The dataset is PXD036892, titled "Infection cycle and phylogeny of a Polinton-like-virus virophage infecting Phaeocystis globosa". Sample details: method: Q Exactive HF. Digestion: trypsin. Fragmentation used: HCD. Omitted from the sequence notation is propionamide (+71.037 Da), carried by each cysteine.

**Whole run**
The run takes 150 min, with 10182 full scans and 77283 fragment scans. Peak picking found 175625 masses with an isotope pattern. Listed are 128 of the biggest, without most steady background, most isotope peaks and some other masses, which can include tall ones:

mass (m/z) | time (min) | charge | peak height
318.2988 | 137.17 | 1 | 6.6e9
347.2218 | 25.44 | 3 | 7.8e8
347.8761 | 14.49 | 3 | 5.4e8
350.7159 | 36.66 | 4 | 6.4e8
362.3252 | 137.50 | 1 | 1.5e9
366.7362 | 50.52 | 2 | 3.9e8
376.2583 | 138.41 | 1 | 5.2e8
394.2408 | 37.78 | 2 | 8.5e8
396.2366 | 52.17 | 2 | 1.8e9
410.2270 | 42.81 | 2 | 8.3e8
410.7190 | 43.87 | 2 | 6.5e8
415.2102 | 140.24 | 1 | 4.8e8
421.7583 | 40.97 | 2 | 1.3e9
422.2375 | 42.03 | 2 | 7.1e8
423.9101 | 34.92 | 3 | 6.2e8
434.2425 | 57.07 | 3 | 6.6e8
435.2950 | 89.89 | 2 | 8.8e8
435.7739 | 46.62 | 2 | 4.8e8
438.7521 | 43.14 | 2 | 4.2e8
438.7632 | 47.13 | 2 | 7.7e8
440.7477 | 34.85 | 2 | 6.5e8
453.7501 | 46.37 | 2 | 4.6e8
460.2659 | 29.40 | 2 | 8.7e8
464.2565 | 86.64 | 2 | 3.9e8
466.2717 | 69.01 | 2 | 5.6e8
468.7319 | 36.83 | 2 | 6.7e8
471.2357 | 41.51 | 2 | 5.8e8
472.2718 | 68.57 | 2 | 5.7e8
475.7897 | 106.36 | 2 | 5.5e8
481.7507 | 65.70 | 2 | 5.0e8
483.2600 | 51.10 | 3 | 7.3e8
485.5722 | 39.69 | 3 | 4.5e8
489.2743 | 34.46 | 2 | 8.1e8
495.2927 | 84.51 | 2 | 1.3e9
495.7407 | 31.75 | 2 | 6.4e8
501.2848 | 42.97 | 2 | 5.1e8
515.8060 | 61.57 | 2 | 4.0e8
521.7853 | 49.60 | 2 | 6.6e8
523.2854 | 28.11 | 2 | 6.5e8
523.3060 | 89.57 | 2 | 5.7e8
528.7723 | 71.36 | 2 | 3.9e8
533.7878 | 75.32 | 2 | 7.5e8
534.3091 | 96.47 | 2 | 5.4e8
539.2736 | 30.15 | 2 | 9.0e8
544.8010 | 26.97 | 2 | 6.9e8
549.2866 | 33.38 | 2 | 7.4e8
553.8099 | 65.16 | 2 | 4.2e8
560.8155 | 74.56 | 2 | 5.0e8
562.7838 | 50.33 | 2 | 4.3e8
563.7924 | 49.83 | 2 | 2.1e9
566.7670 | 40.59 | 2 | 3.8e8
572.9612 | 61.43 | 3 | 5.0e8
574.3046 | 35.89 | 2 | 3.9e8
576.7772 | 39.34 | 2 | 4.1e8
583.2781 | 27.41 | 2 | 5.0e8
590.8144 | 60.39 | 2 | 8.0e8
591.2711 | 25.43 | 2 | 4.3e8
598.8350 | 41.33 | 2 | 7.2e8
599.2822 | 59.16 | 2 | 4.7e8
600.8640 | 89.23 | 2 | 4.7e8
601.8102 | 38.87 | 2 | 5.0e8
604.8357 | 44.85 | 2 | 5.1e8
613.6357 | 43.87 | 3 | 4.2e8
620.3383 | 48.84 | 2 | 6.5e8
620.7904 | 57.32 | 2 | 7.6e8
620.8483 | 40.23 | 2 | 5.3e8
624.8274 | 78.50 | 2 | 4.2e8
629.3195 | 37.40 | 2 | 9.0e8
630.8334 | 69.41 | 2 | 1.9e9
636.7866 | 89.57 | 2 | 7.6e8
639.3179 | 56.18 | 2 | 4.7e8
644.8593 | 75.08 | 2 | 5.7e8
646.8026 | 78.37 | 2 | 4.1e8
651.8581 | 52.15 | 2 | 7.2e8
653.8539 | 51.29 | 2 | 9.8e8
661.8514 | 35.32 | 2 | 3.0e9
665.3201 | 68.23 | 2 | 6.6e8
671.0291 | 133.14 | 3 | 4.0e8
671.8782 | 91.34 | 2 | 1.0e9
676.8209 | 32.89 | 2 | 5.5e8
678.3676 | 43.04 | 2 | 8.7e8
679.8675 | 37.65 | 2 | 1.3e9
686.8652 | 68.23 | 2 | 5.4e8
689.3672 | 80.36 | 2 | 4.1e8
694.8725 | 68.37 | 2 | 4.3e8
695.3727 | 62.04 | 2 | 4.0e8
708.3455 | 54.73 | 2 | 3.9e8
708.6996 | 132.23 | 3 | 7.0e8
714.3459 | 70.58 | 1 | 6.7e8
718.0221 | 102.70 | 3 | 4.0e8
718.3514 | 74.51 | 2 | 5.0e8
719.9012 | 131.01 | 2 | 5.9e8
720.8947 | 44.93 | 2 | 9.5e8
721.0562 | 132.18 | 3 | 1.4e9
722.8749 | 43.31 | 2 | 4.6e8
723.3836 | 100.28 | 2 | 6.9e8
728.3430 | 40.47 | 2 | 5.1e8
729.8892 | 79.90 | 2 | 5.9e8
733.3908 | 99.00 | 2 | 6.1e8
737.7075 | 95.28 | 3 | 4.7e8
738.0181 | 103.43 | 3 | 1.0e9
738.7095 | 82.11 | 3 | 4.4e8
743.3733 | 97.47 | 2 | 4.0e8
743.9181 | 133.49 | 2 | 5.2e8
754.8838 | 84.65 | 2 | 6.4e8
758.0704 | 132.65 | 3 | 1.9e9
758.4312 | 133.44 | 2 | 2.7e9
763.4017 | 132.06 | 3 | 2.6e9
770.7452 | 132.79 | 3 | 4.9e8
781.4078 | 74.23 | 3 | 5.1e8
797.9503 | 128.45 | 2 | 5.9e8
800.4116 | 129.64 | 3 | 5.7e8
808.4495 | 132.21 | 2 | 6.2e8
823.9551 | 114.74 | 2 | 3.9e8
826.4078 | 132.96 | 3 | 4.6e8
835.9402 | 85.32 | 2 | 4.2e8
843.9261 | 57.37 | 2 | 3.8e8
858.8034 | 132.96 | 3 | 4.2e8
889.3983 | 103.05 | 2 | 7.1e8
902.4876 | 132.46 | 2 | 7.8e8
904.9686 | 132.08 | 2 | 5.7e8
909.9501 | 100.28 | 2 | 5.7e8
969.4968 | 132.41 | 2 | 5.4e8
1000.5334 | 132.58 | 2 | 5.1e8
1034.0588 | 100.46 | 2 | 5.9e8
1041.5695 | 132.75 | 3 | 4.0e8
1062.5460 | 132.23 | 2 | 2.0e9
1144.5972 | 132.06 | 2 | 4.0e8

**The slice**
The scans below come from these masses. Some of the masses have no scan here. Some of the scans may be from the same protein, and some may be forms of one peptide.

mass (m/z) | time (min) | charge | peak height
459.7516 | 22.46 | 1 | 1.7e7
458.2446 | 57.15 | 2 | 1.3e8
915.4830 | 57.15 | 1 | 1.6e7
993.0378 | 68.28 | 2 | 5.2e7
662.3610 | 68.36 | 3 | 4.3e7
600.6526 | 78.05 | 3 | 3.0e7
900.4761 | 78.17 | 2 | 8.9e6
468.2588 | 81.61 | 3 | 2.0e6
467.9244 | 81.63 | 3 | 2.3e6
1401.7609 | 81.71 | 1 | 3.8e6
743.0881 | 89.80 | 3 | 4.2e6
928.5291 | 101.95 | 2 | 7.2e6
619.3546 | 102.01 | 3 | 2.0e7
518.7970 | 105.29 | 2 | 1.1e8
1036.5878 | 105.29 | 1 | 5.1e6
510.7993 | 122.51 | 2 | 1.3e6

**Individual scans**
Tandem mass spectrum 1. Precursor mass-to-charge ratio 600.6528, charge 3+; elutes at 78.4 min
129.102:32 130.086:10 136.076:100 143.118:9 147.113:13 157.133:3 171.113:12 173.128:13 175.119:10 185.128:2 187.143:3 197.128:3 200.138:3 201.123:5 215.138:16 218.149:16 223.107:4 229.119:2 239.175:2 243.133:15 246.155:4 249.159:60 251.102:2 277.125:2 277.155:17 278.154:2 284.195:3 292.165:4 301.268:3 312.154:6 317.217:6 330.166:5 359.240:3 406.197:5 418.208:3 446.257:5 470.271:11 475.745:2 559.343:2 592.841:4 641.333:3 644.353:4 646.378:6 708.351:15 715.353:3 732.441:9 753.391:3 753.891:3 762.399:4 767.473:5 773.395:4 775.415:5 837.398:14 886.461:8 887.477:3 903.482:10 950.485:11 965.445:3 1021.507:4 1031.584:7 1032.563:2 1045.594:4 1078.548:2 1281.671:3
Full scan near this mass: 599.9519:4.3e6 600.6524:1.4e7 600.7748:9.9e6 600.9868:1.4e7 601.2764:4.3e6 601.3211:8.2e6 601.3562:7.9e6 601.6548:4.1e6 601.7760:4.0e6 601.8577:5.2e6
Call: YLELSYKQESIEVAK
Probability: 0.99
Fragment ions:
y1-H2O 129.10
y1-NH3 130.09
immonium Y 136.08
int. VA-CO 143.12
y1 147.11
int. VA 171.11
y2-H2O 200.14
y2-NH3 201.12
int. LE-CO 215.14
y2 218.15
int. SY-CO 223.11
int. EV 229.12
int. LE 243.13
a2 249.16
int. SY 251.10
b2 277.16
int. YK 292.17
int. ELS-H2O 312.15
y3 317.22
int. ELS 330.17
b3 406.20
y4 446.26
y5 559.34
y11++ 641.33
y6 646.38
y13-H2O++ 753.39
y13-NH3++ 753.89
y13++ 762.40
y7 775.42
y8-NH3 886.46
y8 903.48
y9 1031.58
y11 1281.67

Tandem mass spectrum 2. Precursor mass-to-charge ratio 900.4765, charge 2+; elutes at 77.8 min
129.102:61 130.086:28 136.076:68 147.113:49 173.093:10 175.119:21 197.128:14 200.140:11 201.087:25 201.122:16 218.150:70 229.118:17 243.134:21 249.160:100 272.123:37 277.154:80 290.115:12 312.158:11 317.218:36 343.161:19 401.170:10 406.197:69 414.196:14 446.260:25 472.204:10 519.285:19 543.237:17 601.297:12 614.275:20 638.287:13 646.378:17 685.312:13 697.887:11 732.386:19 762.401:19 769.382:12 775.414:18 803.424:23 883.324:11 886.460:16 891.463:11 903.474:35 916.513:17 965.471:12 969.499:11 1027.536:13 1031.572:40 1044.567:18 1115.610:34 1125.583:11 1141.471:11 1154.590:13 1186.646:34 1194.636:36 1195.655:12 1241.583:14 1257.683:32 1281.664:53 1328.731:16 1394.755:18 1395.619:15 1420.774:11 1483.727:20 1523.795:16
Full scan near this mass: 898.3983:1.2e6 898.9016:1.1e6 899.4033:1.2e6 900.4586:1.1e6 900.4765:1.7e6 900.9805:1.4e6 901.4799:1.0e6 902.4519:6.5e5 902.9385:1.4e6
The same neutral mass as scan 1, at another charge. Recurring here: that scan's y3, y4, y6, y7, y8, y9, y11 and y13++.
Call: YLELSYKQESIEVAK
Probability: 0.99
Fragment ions:
y1-H2O 129.10
y1-NH3 130.09
immonium Y 136.08
y1 147.11
y2-H2O 200.14
y2-NH3 201.12
y2 218.15
int. EV 229.12
int. LE 243.13
a2 249.16
b2 277.15
y3 317.22
b3 406.20
y4 446.26
b4 519.29
y6 646.38
y12++ 697.89
y13++ 762.40
b6 769.38
y7 775.41
y8-NH3 886.46
precursor-H2O++ 891.46
y8 903.47
y9 1031.57
y10 1194.64
y11 1281.66
y12 1394.76
b12 1483.73
y13 1523.80

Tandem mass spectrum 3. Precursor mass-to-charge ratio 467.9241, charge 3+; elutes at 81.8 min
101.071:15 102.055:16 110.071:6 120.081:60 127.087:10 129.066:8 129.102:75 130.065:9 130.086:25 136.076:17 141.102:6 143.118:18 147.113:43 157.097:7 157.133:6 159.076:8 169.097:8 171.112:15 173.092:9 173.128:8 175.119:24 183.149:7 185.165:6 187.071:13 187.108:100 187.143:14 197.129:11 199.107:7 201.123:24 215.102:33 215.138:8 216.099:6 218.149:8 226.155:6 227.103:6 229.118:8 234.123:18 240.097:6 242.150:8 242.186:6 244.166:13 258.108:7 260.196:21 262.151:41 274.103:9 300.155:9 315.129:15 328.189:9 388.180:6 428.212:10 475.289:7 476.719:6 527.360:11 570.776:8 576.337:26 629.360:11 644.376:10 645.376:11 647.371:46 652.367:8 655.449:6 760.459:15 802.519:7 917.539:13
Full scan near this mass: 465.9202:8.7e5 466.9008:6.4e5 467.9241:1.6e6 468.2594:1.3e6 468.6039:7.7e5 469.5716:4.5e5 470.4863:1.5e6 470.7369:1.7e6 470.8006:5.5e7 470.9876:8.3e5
Call: DVLGEQIATNTLK
Probability: 0.99
Fragment ions:
immonium Q 101.07
immonium E 102.06
y1-H2O 129.10
y1-NH3 130.09
y1 147.11
a2 187.11
b2 215.10
y2-H2O 242.19
y2 260.20
int. LGE 300.16
int. GEQ 315.13
b3 328.19
int. ATNT 388.18
int. LGEQ 428.21
y4 475.29
y5 576.34
y6-H2O 629.36
y6 647.37
y7 760.46

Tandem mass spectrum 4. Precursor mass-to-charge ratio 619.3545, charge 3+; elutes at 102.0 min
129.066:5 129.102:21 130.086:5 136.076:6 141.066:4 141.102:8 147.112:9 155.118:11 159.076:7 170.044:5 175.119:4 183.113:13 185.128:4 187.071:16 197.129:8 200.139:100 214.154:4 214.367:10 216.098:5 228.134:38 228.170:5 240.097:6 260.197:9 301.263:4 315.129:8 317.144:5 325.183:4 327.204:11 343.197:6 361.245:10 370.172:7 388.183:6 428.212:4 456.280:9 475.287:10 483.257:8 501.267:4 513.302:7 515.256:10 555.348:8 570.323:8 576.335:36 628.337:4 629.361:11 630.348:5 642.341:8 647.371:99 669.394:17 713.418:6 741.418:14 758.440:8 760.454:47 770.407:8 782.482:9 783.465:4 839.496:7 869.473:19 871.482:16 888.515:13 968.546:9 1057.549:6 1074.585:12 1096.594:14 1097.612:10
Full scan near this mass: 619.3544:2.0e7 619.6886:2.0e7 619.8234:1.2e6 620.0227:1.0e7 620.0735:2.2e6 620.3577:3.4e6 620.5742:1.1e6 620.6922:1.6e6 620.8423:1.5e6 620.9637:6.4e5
Relative to scan 3, the neutral mass is about 454.29 Da heavier. Shared peaks include that scan's y1, y2, y4, y5, y6 and y7. Moved by the same mass: scan 3's b2 to 669.39 (b6 here), b3 to 782.48 (b7 here).
Call: NIVKDVLGEQIATNTLK
Probability: 0.99
Fragment ions:
y1-H2O 129.10
y1-NH3 130.09
y1 147.11
int. GE-CO 159.08
int. IA 185.13
int. GE 187.07
a2 200.14
int. TN 216.10
b2 228.13
int. VK 228.17
y2 260.20
int. GEQ 315.13
int. TNT 317.14
b3 327.20
int. VKD 343.20
y3 361.25
int. ATNT 388.18
int. LGEQ 428.21
int. IVKD 456.28
y4 475.29
b5 570.32
y5 576.34
y6-H2O 629.36
y6-NH3 630.35
y6 647.37
b6 669.39
y7 760.45
b7 782.48
b8 839.50
y8-NH3 871.48
y8 888.52
b9 968.55
y10-NH3 1057.55
y10 1074.59
b10 1096.59

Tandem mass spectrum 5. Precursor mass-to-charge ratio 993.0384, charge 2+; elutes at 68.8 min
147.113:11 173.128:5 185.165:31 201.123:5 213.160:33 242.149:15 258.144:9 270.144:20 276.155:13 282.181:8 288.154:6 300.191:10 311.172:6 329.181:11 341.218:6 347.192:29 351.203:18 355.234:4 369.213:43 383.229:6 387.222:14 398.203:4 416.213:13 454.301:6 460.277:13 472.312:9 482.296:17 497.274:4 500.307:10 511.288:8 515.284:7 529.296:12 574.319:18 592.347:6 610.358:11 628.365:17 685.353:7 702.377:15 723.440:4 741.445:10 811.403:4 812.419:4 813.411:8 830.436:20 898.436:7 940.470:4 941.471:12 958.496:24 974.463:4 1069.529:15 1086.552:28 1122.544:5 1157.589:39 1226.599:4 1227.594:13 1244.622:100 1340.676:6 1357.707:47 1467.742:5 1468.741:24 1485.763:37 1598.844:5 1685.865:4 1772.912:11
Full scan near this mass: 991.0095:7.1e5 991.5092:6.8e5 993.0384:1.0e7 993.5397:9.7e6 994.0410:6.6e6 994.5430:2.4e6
Call: VISSIQLSAQQQQNLAEK
Probability: 0.99
Fragment ions:
y1 147.11
int. IS-CO 173.13
a2 185.17
int. IS 201.12
b2 213.16
int. IQ 242.15
y2-H2O 258.14
int. ISS-H2O 270.14
y2 276.16
b3-H2O 282.18
int. ISS 288.15
b3 300.19
y3-H2O 329.18
y3 347.19
int. IQL 355.23
b4-H2O 369.21
b4 387.22
int. SSIQ 416.21
y4 460.28
a5 472.31
b5-H2O 482.30
b5 500.31
y5 574.32
b6-H2O 610.36
b6 628.37
y6-NH3 685.35
y6 702.38
b7-H2O 723.44
b7 741.45
y7-H2O 812.42
y7-NH3 813.41
y7 830.44
y8-NH3 941.47
y8 958.50
y9-NH3 1069.53
y9 1086.55
y10 1157.59
y11-NH3 1227.59
y11 1244.62
y12-NH3 1340.68
y12 1357.71
y13-H2O 1467.74
y13-NH3 1468.74
y13 1485.76
y14 1598.84
y15 1685.87
y16 1772.91

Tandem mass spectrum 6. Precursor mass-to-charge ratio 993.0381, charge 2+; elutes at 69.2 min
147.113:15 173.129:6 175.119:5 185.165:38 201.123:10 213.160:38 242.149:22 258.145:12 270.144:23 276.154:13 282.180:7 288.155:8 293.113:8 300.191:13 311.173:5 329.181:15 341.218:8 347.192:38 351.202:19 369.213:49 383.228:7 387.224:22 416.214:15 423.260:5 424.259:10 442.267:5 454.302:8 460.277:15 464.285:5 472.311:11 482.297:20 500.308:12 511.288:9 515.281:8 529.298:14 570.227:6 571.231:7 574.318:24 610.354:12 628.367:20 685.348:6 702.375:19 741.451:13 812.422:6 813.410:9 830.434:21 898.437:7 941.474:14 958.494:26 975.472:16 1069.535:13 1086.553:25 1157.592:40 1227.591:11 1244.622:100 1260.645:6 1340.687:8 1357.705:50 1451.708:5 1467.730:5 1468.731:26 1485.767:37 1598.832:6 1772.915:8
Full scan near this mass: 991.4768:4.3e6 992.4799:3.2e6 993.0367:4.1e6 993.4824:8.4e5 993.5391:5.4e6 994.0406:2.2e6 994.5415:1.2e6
Same precursor as scan 5 and at about the same time. The peaks in common include that scan's y8, y9, y10, y11, y12, y13, y14 and y16.
Call: VISSIQLSAQQQQNLAEK
Probability: 0.99
Fragment ions:
y1 147.11
int. IS-CO 173.13
a2 185.17
int. IS 201.12
b2 213.16
int. IQ 242.15
y2-H2O 258.15
int. ISS-H2O 270.14
y2 276.15
b3-H2O 282.18
int. ISS 288.16
b3 300.19
y3-H2O 329.18
y3 347.19
b4-H2O 369.21
b4 387.22
int. SSIQ 416.21
y4-H2O 442.27
y4 460.28
a5 472.31
b5-H2O 482.30
b5 500.31
y5 574.32
b6-H2O 610.35
b6 628.37
y6-NH3 685.35
y6 702.38
b7 741.45
y7-H2O 812.42
y7-NH3 813.41
y7 830.43
y8-NH3 941.47
y8 958.49
y9-NH3 1069.54
y9 1086.55
y10 1157.59
y11-NH3 1227.59
y11 1244.62
y12-NH3 1340.69
y12 1357.71
y13-NH3 1468.73
y13 1485.77
y14 1598.83
y16 1772.92

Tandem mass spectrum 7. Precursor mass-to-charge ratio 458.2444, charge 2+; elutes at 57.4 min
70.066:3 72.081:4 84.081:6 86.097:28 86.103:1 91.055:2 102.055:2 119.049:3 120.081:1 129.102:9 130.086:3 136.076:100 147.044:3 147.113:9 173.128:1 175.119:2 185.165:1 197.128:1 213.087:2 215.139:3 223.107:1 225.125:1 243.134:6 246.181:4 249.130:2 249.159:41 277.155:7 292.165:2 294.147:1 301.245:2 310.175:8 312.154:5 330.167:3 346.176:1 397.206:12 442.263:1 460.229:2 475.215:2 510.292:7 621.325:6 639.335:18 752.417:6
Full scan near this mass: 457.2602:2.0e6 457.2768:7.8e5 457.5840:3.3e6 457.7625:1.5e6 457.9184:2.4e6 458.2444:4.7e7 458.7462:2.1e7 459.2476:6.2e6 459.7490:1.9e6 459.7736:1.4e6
Relative to scan 1, this peptide measures about 884.46 Da lighter. Recurring here: that scan's b2 and y1. Moved by the same mass: scan 1's y11 to 397.21 (y3 here).
Call: YLELSYK
Probability: 0.99
Fragment ions:
immonium K-NH3 84.08
immonium L/I 86.10
immonium E 102.06
y1-H2O 129.10
y1-NH3 130.09
immonium Y 136.08
y1 147.11
int. LE-CO 215.14
int. LE-H2O 225.13
int. LE 243.13
a2 249.16
b2 277.16
y2-H2O 292.17
y2 310.18
int. ELS-H2O 312.15
int. ELS 330.17
y3 397.21
y4 510.29
y5-H2O 621.33
y5 639.34
y6 752.42

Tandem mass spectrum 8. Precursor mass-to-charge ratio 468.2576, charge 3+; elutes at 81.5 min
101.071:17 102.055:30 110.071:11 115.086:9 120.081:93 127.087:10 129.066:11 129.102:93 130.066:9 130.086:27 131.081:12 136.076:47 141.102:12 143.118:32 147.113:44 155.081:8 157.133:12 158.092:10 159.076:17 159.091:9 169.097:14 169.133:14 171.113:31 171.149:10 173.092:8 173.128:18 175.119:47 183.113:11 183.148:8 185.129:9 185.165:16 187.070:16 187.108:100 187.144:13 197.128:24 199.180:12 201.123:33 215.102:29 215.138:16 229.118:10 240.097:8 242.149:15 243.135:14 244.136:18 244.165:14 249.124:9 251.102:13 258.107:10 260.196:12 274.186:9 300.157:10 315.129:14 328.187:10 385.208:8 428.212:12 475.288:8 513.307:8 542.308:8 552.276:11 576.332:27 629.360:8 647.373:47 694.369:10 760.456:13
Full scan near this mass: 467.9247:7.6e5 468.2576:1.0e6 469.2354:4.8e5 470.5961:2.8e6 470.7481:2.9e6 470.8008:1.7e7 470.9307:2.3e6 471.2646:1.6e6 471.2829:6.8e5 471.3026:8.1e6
Call: DVLGEQIATNTLK isolated at M+1
Probability: 0.99
Fragment ions:
immonium Q 101.07
immonium E 102.06
y1-H2O 129.10
y1-NH3 130.09
y1 147.11
a2 187.11
b2 215.10
y2 260.20
int. LGE 300.16
int. GEQ 315.13
b3 328.19
b4 385.21
int. LGEQ 428.21
y4 475.29
y5 576.33
y6-H2O 629.36
y6 647.37
y7 760.46

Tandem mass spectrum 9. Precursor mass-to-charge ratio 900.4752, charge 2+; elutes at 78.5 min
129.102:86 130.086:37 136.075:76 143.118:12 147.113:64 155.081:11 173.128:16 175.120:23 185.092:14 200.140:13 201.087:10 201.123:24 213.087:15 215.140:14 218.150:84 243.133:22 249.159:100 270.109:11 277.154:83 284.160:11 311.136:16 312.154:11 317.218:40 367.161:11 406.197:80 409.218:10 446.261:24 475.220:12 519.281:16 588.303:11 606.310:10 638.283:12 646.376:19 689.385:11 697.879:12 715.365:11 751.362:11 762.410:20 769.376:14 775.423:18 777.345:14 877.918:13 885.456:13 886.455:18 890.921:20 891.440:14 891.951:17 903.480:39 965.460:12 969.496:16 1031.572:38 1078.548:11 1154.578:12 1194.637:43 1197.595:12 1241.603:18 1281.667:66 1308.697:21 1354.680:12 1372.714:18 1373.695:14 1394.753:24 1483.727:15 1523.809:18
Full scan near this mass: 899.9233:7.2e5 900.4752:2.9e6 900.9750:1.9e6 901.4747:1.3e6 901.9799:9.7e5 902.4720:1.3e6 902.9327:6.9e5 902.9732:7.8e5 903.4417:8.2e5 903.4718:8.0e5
The same neutral mass as scan 1, at another charge and at about the same time. Shared peaks include that scan's y2, y3, y4, y6, y7, y8, y9 and y11.
Call: YLELSYKQESIEVAK
Probability: 0.99
Fragment ions:
y1-H2O 129.10
y1-NH3 130.09
immonium Y 136.08
y1 147.11
y2-H2O 200.14
y2-NH3 201.12
int. LE-CO 215.14
y2 218.15
int. LE 243.13
a2 249.16
b2 277.15
y3 317.22
b3 406.20
y4 446.26
b4 519.28
b5-H2O 588.30
b5 606.31
y6 646.38
y12++ 697.88
b6-H2O 751.36
b6 769.38
y7 775.42
y8-NH3 886.46
y8 903.48
y9 1031.57
b9 1154.58
y10 1194.64
b10 1241.60
y11 1281.67
b11 1354.68
y12 1394.75
b12 1483.73

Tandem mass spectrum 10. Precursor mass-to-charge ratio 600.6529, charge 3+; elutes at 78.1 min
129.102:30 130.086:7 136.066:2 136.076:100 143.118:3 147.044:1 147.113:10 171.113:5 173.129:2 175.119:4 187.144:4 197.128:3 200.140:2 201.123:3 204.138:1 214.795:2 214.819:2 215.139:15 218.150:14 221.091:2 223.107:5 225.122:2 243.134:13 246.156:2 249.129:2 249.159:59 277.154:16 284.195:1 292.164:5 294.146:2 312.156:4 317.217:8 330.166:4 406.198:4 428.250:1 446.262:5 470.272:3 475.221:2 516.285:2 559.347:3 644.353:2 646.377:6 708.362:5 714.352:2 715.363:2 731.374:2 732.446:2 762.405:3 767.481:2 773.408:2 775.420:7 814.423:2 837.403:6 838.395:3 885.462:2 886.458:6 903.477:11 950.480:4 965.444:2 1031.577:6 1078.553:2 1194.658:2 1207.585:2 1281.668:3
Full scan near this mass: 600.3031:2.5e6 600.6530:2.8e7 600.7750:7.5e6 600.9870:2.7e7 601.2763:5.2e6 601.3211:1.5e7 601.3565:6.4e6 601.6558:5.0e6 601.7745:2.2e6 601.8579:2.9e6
Same precursor as scan 1 and at about the same time. Shared peaks include scan 1's y4, y5, y6, y7, y8, y9, y11 and y13++.
Call: YLELSYKQESIEVAK
Probability: 0.99
Fragment ions:
y1-H2O 129.10
y1-NH3 130.09
immonium Y 136.08
int. VA-CO 143.12
y1 147.11
int. VA 171.11
y2-H2O 200.14
y2-NH3 201.12
int. LE-CO 215.14
y2 218.15
int. LE-H2O 225.12
int. LE 243.13
a2 249.16
b2 277.15
int. YK 292.16
int. ELS-H2O 312.16
y3 317.22
int. ELS 330.17
b3 406.20
y4-H2O 428.25
y4 446.26
y9++ 516.29
y5 559.35
y6 646.38
y13++ 762.41
y7 775.42
y8-H2O 885.46
y8-NH3 886.46
y8 903.48
y9 1031.58
y11 1281.67

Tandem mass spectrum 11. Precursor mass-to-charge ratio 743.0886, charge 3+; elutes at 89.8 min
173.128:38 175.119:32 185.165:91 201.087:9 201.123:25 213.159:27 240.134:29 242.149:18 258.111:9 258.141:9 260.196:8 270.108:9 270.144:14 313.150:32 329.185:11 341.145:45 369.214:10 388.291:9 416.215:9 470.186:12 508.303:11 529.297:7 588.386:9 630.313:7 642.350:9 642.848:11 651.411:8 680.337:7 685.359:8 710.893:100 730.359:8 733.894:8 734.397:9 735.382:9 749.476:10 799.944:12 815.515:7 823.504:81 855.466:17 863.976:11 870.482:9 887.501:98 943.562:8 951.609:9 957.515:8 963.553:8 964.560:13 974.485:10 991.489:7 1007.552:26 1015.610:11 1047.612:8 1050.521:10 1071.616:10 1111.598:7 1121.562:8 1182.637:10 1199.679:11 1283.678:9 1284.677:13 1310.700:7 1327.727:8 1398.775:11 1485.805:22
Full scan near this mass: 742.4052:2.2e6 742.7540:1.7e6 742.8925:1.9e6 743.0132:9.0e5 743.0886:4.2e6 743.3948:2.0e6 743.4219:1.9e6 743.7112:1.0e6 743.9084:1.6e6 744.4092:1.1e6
Call: VISSIQLSAQQQQNLAEKLK isolated at M+1
Probability: 0.99
Fragment ions:
a2 185.17
b2 213.16
y2 260.20
int. SIQ 329.19
b4-H2O 369.21
y3 388.29
int. SSIQ 416.22
y13-H2O++ 734.40
y14++ 799.94
y15-NH3++ 855.47
y15++ 863.98
y8 943.56
y18++ 1007.55
y9 1071.62
y10-NH3 1182.64
y10 1199.68
b12 1283.68
b12 isotope 1284.68
y11-NH3 1310.70
y11 1327.73
y12 1398.78
y13 1485.81

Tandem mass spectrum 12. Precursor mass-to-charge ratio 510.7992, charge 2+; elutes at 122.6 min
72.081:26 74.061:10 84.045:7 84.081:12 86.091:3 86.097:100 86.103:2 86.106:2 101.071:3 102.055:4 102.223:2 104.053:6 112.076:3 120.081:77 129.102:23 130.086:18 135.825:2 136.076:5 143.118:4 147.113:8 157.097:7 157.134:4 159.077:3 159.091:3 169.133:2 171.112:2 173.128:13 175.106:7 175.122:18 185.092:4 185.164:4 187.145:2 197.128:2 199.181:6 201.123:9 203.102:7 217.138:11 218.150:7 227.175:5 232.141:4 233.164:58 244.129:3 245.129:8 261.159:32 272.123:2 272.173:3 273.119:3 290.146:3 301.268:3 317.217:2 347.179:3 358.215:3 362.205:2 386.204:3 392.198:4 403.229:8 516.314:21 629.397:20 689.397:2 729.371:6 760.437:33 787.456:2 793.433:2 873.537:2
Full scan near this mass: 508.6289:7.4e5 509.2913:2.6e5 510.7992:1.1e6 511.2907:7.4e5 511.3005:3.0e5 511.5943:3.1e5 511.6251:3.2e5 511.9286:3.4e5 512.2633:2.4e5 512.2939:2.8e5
Call: FLMLLIDR
Probability: 0.99
Fragment ions:
immonium L/I 86.10
immonium M 104.05
immonium F 120.08
y1 175.12
int. LL-CO 199.18
int. LM-CO 217.14
int. LL 227.18
a2 233.16
int. LM 245.13
b2 261.16
y2-NH3 273.12
y2 290.15
int. LML 358.22
y3-NH3 386.20
b3 392.20
y3 403.23
y4 516.31
y5 629.40
y6 760.44

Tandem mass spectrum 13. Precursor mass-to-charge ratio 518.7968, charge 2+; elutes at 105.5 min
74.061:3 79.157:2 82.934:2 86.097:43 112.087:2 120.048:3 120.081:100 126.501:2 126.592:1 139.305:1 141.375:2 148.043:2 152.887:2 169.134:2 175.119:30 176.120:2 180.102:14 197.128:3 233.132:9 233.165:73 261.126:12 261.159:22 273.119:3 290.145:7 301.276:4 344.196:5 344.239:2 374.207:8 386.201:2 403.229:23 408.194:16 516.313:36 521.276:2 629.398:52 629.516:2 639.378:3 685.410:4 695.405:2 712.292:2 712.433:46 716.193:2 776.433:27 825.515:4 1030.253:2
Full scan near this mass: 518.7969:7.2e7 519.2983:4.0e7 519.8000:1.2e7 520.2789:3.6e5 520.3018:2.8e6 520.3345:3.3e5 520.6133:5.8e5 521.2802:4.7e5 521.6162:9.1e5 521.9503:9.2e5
Relative to scan 12, the neutral mass is about 16.00 Da heavier. Shared peaks include scan 12's b2, y1, y2, y3, y4 and y5. Shifted by that mass: that scan's b3 to 408.19, y6 to 776.43.
Call: FLM[Oxidation]LLIDR
Probability: 0.99
Fragment ions:
immonium L/I 86.10
immonium R-NH3 112.09
immonium F 120.08
y1 175.12
y1 isotope 176.12
int. LM[Oxidation]-CO 233.13
a2 233.17
int. LM[Oxidation] 261.13
b2 261.16
y2-NH3 273.12
y2 290.15
b3-CH4SO 344.20
int. LM[Oxidation]L 374.21
y3-NH3 386.20
y3 403.23
b3 408.19
y4 516.31
b4 521.28
y5 629.40
y6-CH4SO 712.43
y6 776.43
y7-CH4SO 825.52

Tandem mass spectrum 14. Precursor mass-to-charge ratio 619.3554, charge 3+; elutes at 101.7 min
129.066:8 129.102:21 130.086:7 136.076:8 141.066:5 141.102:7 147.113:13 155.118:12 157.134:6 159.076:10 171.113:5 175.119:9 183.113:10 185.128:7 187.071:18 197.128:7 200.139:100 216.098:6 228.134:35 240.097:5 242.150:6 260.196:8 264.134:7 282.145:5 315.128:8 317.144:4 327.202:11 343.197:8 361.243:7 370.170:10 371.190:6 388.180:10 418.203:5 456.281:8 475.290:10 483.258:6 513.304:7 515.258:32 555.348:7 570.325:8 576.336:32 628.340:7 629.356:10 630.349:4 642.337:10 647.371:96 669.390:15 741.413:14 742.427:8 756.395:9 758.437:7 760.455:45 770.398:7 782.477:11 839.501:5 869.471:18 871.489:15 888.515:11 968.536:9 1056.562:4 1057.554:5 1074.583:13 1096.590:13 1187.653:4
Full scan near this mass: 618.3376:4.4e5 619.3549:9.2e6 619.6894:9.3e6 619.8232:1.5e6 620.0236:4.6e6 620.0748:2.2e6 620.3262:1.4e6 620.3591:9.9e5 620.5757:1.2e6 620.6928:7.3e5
Same precursor as scan 4 and at about the same time. The peaks in common include scan 4's y2, y3, y4, y5, y6, y7, y8 and y10.
Call: NIVKDVLGEQIATNTLK
Probability: 0.99
Fragment ions:
y1-H2O 129.10
y1-NH3 130.09
y1 147.11
int. IA-CO 157.13
int. GE-CO 159.08
int. LG 171.11
int. IA 185.13
int. GE 187.07
a2 200.14
int. TN 216.10
b2 228.13
int. QI 242.15
y2 260.20
int. GEQ 315.13
int. TNT 317.14
b3 327.20
int. VKD 343.20
y3 361.24
int. EQI 371.19
int. ATNT 388.18
int. IVKD 456.28
y4 475.29
b5 570.33
y5 576.34
y6-H2O 629.36
y6-NH3 630.35
y6 647.37
b6 669.39
y7 760.46
b7 782.48
b8 839.50
y8-NH3 871.49
y8 888.52
b9 968.54
y10-H2O 1056.56
y10-NH3 1057.55
y10 1074.58
b10 1096.59
y11 1187.65

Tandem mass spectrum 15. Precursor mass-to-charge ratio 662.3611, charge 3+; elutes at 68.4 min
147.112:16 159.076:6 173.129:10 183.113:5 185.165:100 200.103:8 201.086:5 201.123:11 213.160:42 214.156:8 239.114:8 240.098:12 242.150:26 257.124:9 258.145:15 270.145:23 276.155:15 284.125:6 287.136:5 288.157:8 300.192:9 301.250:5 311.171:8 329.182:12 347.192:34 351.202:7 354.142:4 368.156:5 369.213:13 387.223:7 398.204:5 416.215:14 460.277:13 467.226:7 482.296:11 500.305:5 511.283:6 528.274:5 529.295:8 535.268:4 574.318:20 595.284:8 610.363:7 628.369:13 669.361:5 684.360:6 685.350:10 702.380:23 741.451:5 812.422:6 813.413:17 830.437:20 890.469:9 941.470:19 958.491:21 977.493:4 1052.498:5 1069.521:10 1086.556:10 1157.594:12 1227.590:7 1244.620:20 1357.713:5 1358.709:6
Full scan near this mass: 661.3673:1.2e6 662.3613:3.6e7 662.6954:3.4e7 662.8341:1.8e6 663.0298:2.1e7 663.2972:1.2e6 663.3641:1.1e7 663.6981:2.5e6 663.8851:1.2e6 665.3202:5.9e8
Same neutral mass as scan 6, at another charge. Recurring here: that scan's y5, y6, y7, y8, y9, y10, y11 and y12.
Call: VISSIQLSAQQQQNLAEK
Probability: 0.99
Fragment ions:
y1 147.11
int. SA 159.08
int. IS-CO 173.13
int. IS-H2O 183.11
a2 185.17
int. AQ 200.10
int. AE 201.09
int. IS 201.12
b2 213.16
int. IQ-CO 214.16
int. IQ 242.15
int. QQ 257.12
y2-H2O 258.15
int. ISS-H2O 270.15
y2 276.16
int. SAQ 287.14
int. ISS 288.16
b3 300.19
y3-H2O 329.18
y3 347.19
b4-H2O 369.21
b4 387.22
int. SSIQ 416.22
y4 460.28
b5-H2O 482.30
b5 500.31
y9-NH3++ 535.27
y5 574.32
b6-H2O 610.36
b6 628.37
y6-H2O 684.36
y6-NH3 685.35
y6 702.38
b7 741.45
y7-H2O 812.42
y7-NH3 813.41
y7 830.44
y8-NH3 941.47
y8 958.49
y9-NH3 1069.52
y9 1086.56
y10 1157.59
y11-NH3 1227.59
y11 1244.62
y12 1357.71
y12 isotope 1358.71

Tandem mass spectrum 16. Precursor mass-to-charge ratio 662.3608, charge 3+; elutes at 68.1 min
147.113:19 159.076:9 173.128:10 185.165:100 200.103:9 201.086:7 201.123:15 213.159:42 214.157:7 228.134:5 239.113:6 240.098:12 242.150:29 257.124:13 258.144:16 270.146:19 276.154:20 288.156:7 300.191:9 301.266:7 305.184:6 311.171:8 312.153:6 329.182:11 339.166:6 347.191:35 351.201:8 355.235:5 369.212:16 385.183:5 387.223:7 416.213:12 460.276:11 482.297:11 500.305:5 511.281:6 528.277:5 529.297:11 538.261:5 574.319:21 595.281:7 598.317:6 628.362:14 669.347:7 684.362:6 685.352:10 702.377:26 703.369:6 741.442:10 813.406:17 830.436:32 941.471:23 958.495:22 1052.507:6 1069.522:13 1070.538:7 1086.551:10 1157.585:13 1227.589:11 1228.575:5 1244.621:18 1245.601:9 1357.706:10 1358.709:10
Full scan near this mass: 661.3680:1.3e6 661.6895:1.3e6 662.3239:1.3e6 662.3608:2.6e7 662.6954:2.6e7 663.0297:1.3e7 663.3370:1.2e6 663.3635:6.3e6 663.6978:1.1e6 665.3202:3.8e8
The same precursor as scan 15 and at about the same time. Recurring here: scan 15's y5, y6, y7, y8, y9, y10, y11 and y12.
Call: VISSIQLSAQQQQNLAEK
Probability: 0.99
Fragment ions:
y1 147.11
int. SA 159.08
int. IS-CO 173.13
a2 185.17
int. AQ 200.10
int. AE 201.09
int. IS 201.12
b2 213.16
int. IQ-CO 214.16
int. NL 228.13
int. IQ 242.15
int. QQ 257.12
y2-H2O 258.14
int. ISS-H2O 270.15
y2 276.15
int. ISS 288.16
b3 300.19
y3-H2O 329.18
y3 347.19
int. IQL 355.24
b4-H2O 369.21
int. QQQ 385.18
b4 387.22
int. SSIQ 416.21
y4 460.28
b5-H2O 482.30
b5 500.31
y5 574.32
b6 628.36
y6-H2O 684.36
y6-NH3 685.35
y6 702.38
b7 741.44
y7-NH3 813.41
y7 830.44
y8-NH3 941.47
y8 958.50
y9-NH3 1069.52
y9 1086.55
y10 1157.59
y11-NH3 1227.59
y11 1244.62
y12 1357.71
y12 isotope 1358.71

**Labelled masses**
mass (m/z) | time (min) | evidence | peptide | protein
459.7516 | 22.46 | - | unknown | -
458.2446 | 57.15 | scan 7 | YLELSYK | atpD
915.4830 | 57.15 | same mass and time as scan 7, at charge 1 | YLELSYK | atpD
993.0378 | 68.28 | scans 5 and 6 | VISSIQLSAQQQQNLAEK | atpD
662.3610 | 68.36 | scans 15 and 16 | VISSIQLSAQQQQNLAEK | atpD
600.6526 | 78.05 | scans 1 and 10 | YLELSYKQESIEVAK | atpD
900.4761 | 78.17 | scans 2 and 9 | YLELSYKQESIEVAK | atpD
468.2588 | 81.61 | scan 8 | DVLGEQIATNTLK isolated at M+1 | atpD
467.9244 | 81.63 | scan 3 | DVLGEQIATNTLK | atpD
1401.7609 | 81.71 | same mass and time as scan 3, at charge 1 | DVLGEQIATNTLK | atpD
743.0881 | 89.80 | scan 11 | VISSIQLSAQQQQNLAEKLK isolated at M+1 | atpD
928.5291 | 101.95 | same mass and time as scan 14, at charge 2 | NIVKDVLGEQIATNTLK | atpD
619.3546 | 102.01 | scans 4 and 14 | NIVKDVLGEQIATNTLK | atpD
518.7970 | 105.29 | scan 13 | FLM[Oxidation]LLIDR | atpD
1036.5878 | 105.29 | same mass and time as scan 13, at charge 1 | FLM[Oxidation]LLIDR | atpD
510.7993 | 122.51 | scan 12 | FLMLLIDR | atpD

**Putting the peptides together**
- Scans 1, 2, 3, 4, 5, 6, 7, 8, 9, 10, 11, 12, 13, 14, 15 and 16: 7 peptides of ATP synthase subunit delta, chloroplastic (atpD, R9ZSD9, Phaeocystis globosa). These scans cover residues 62-86 and 99-133 of its 183 residues.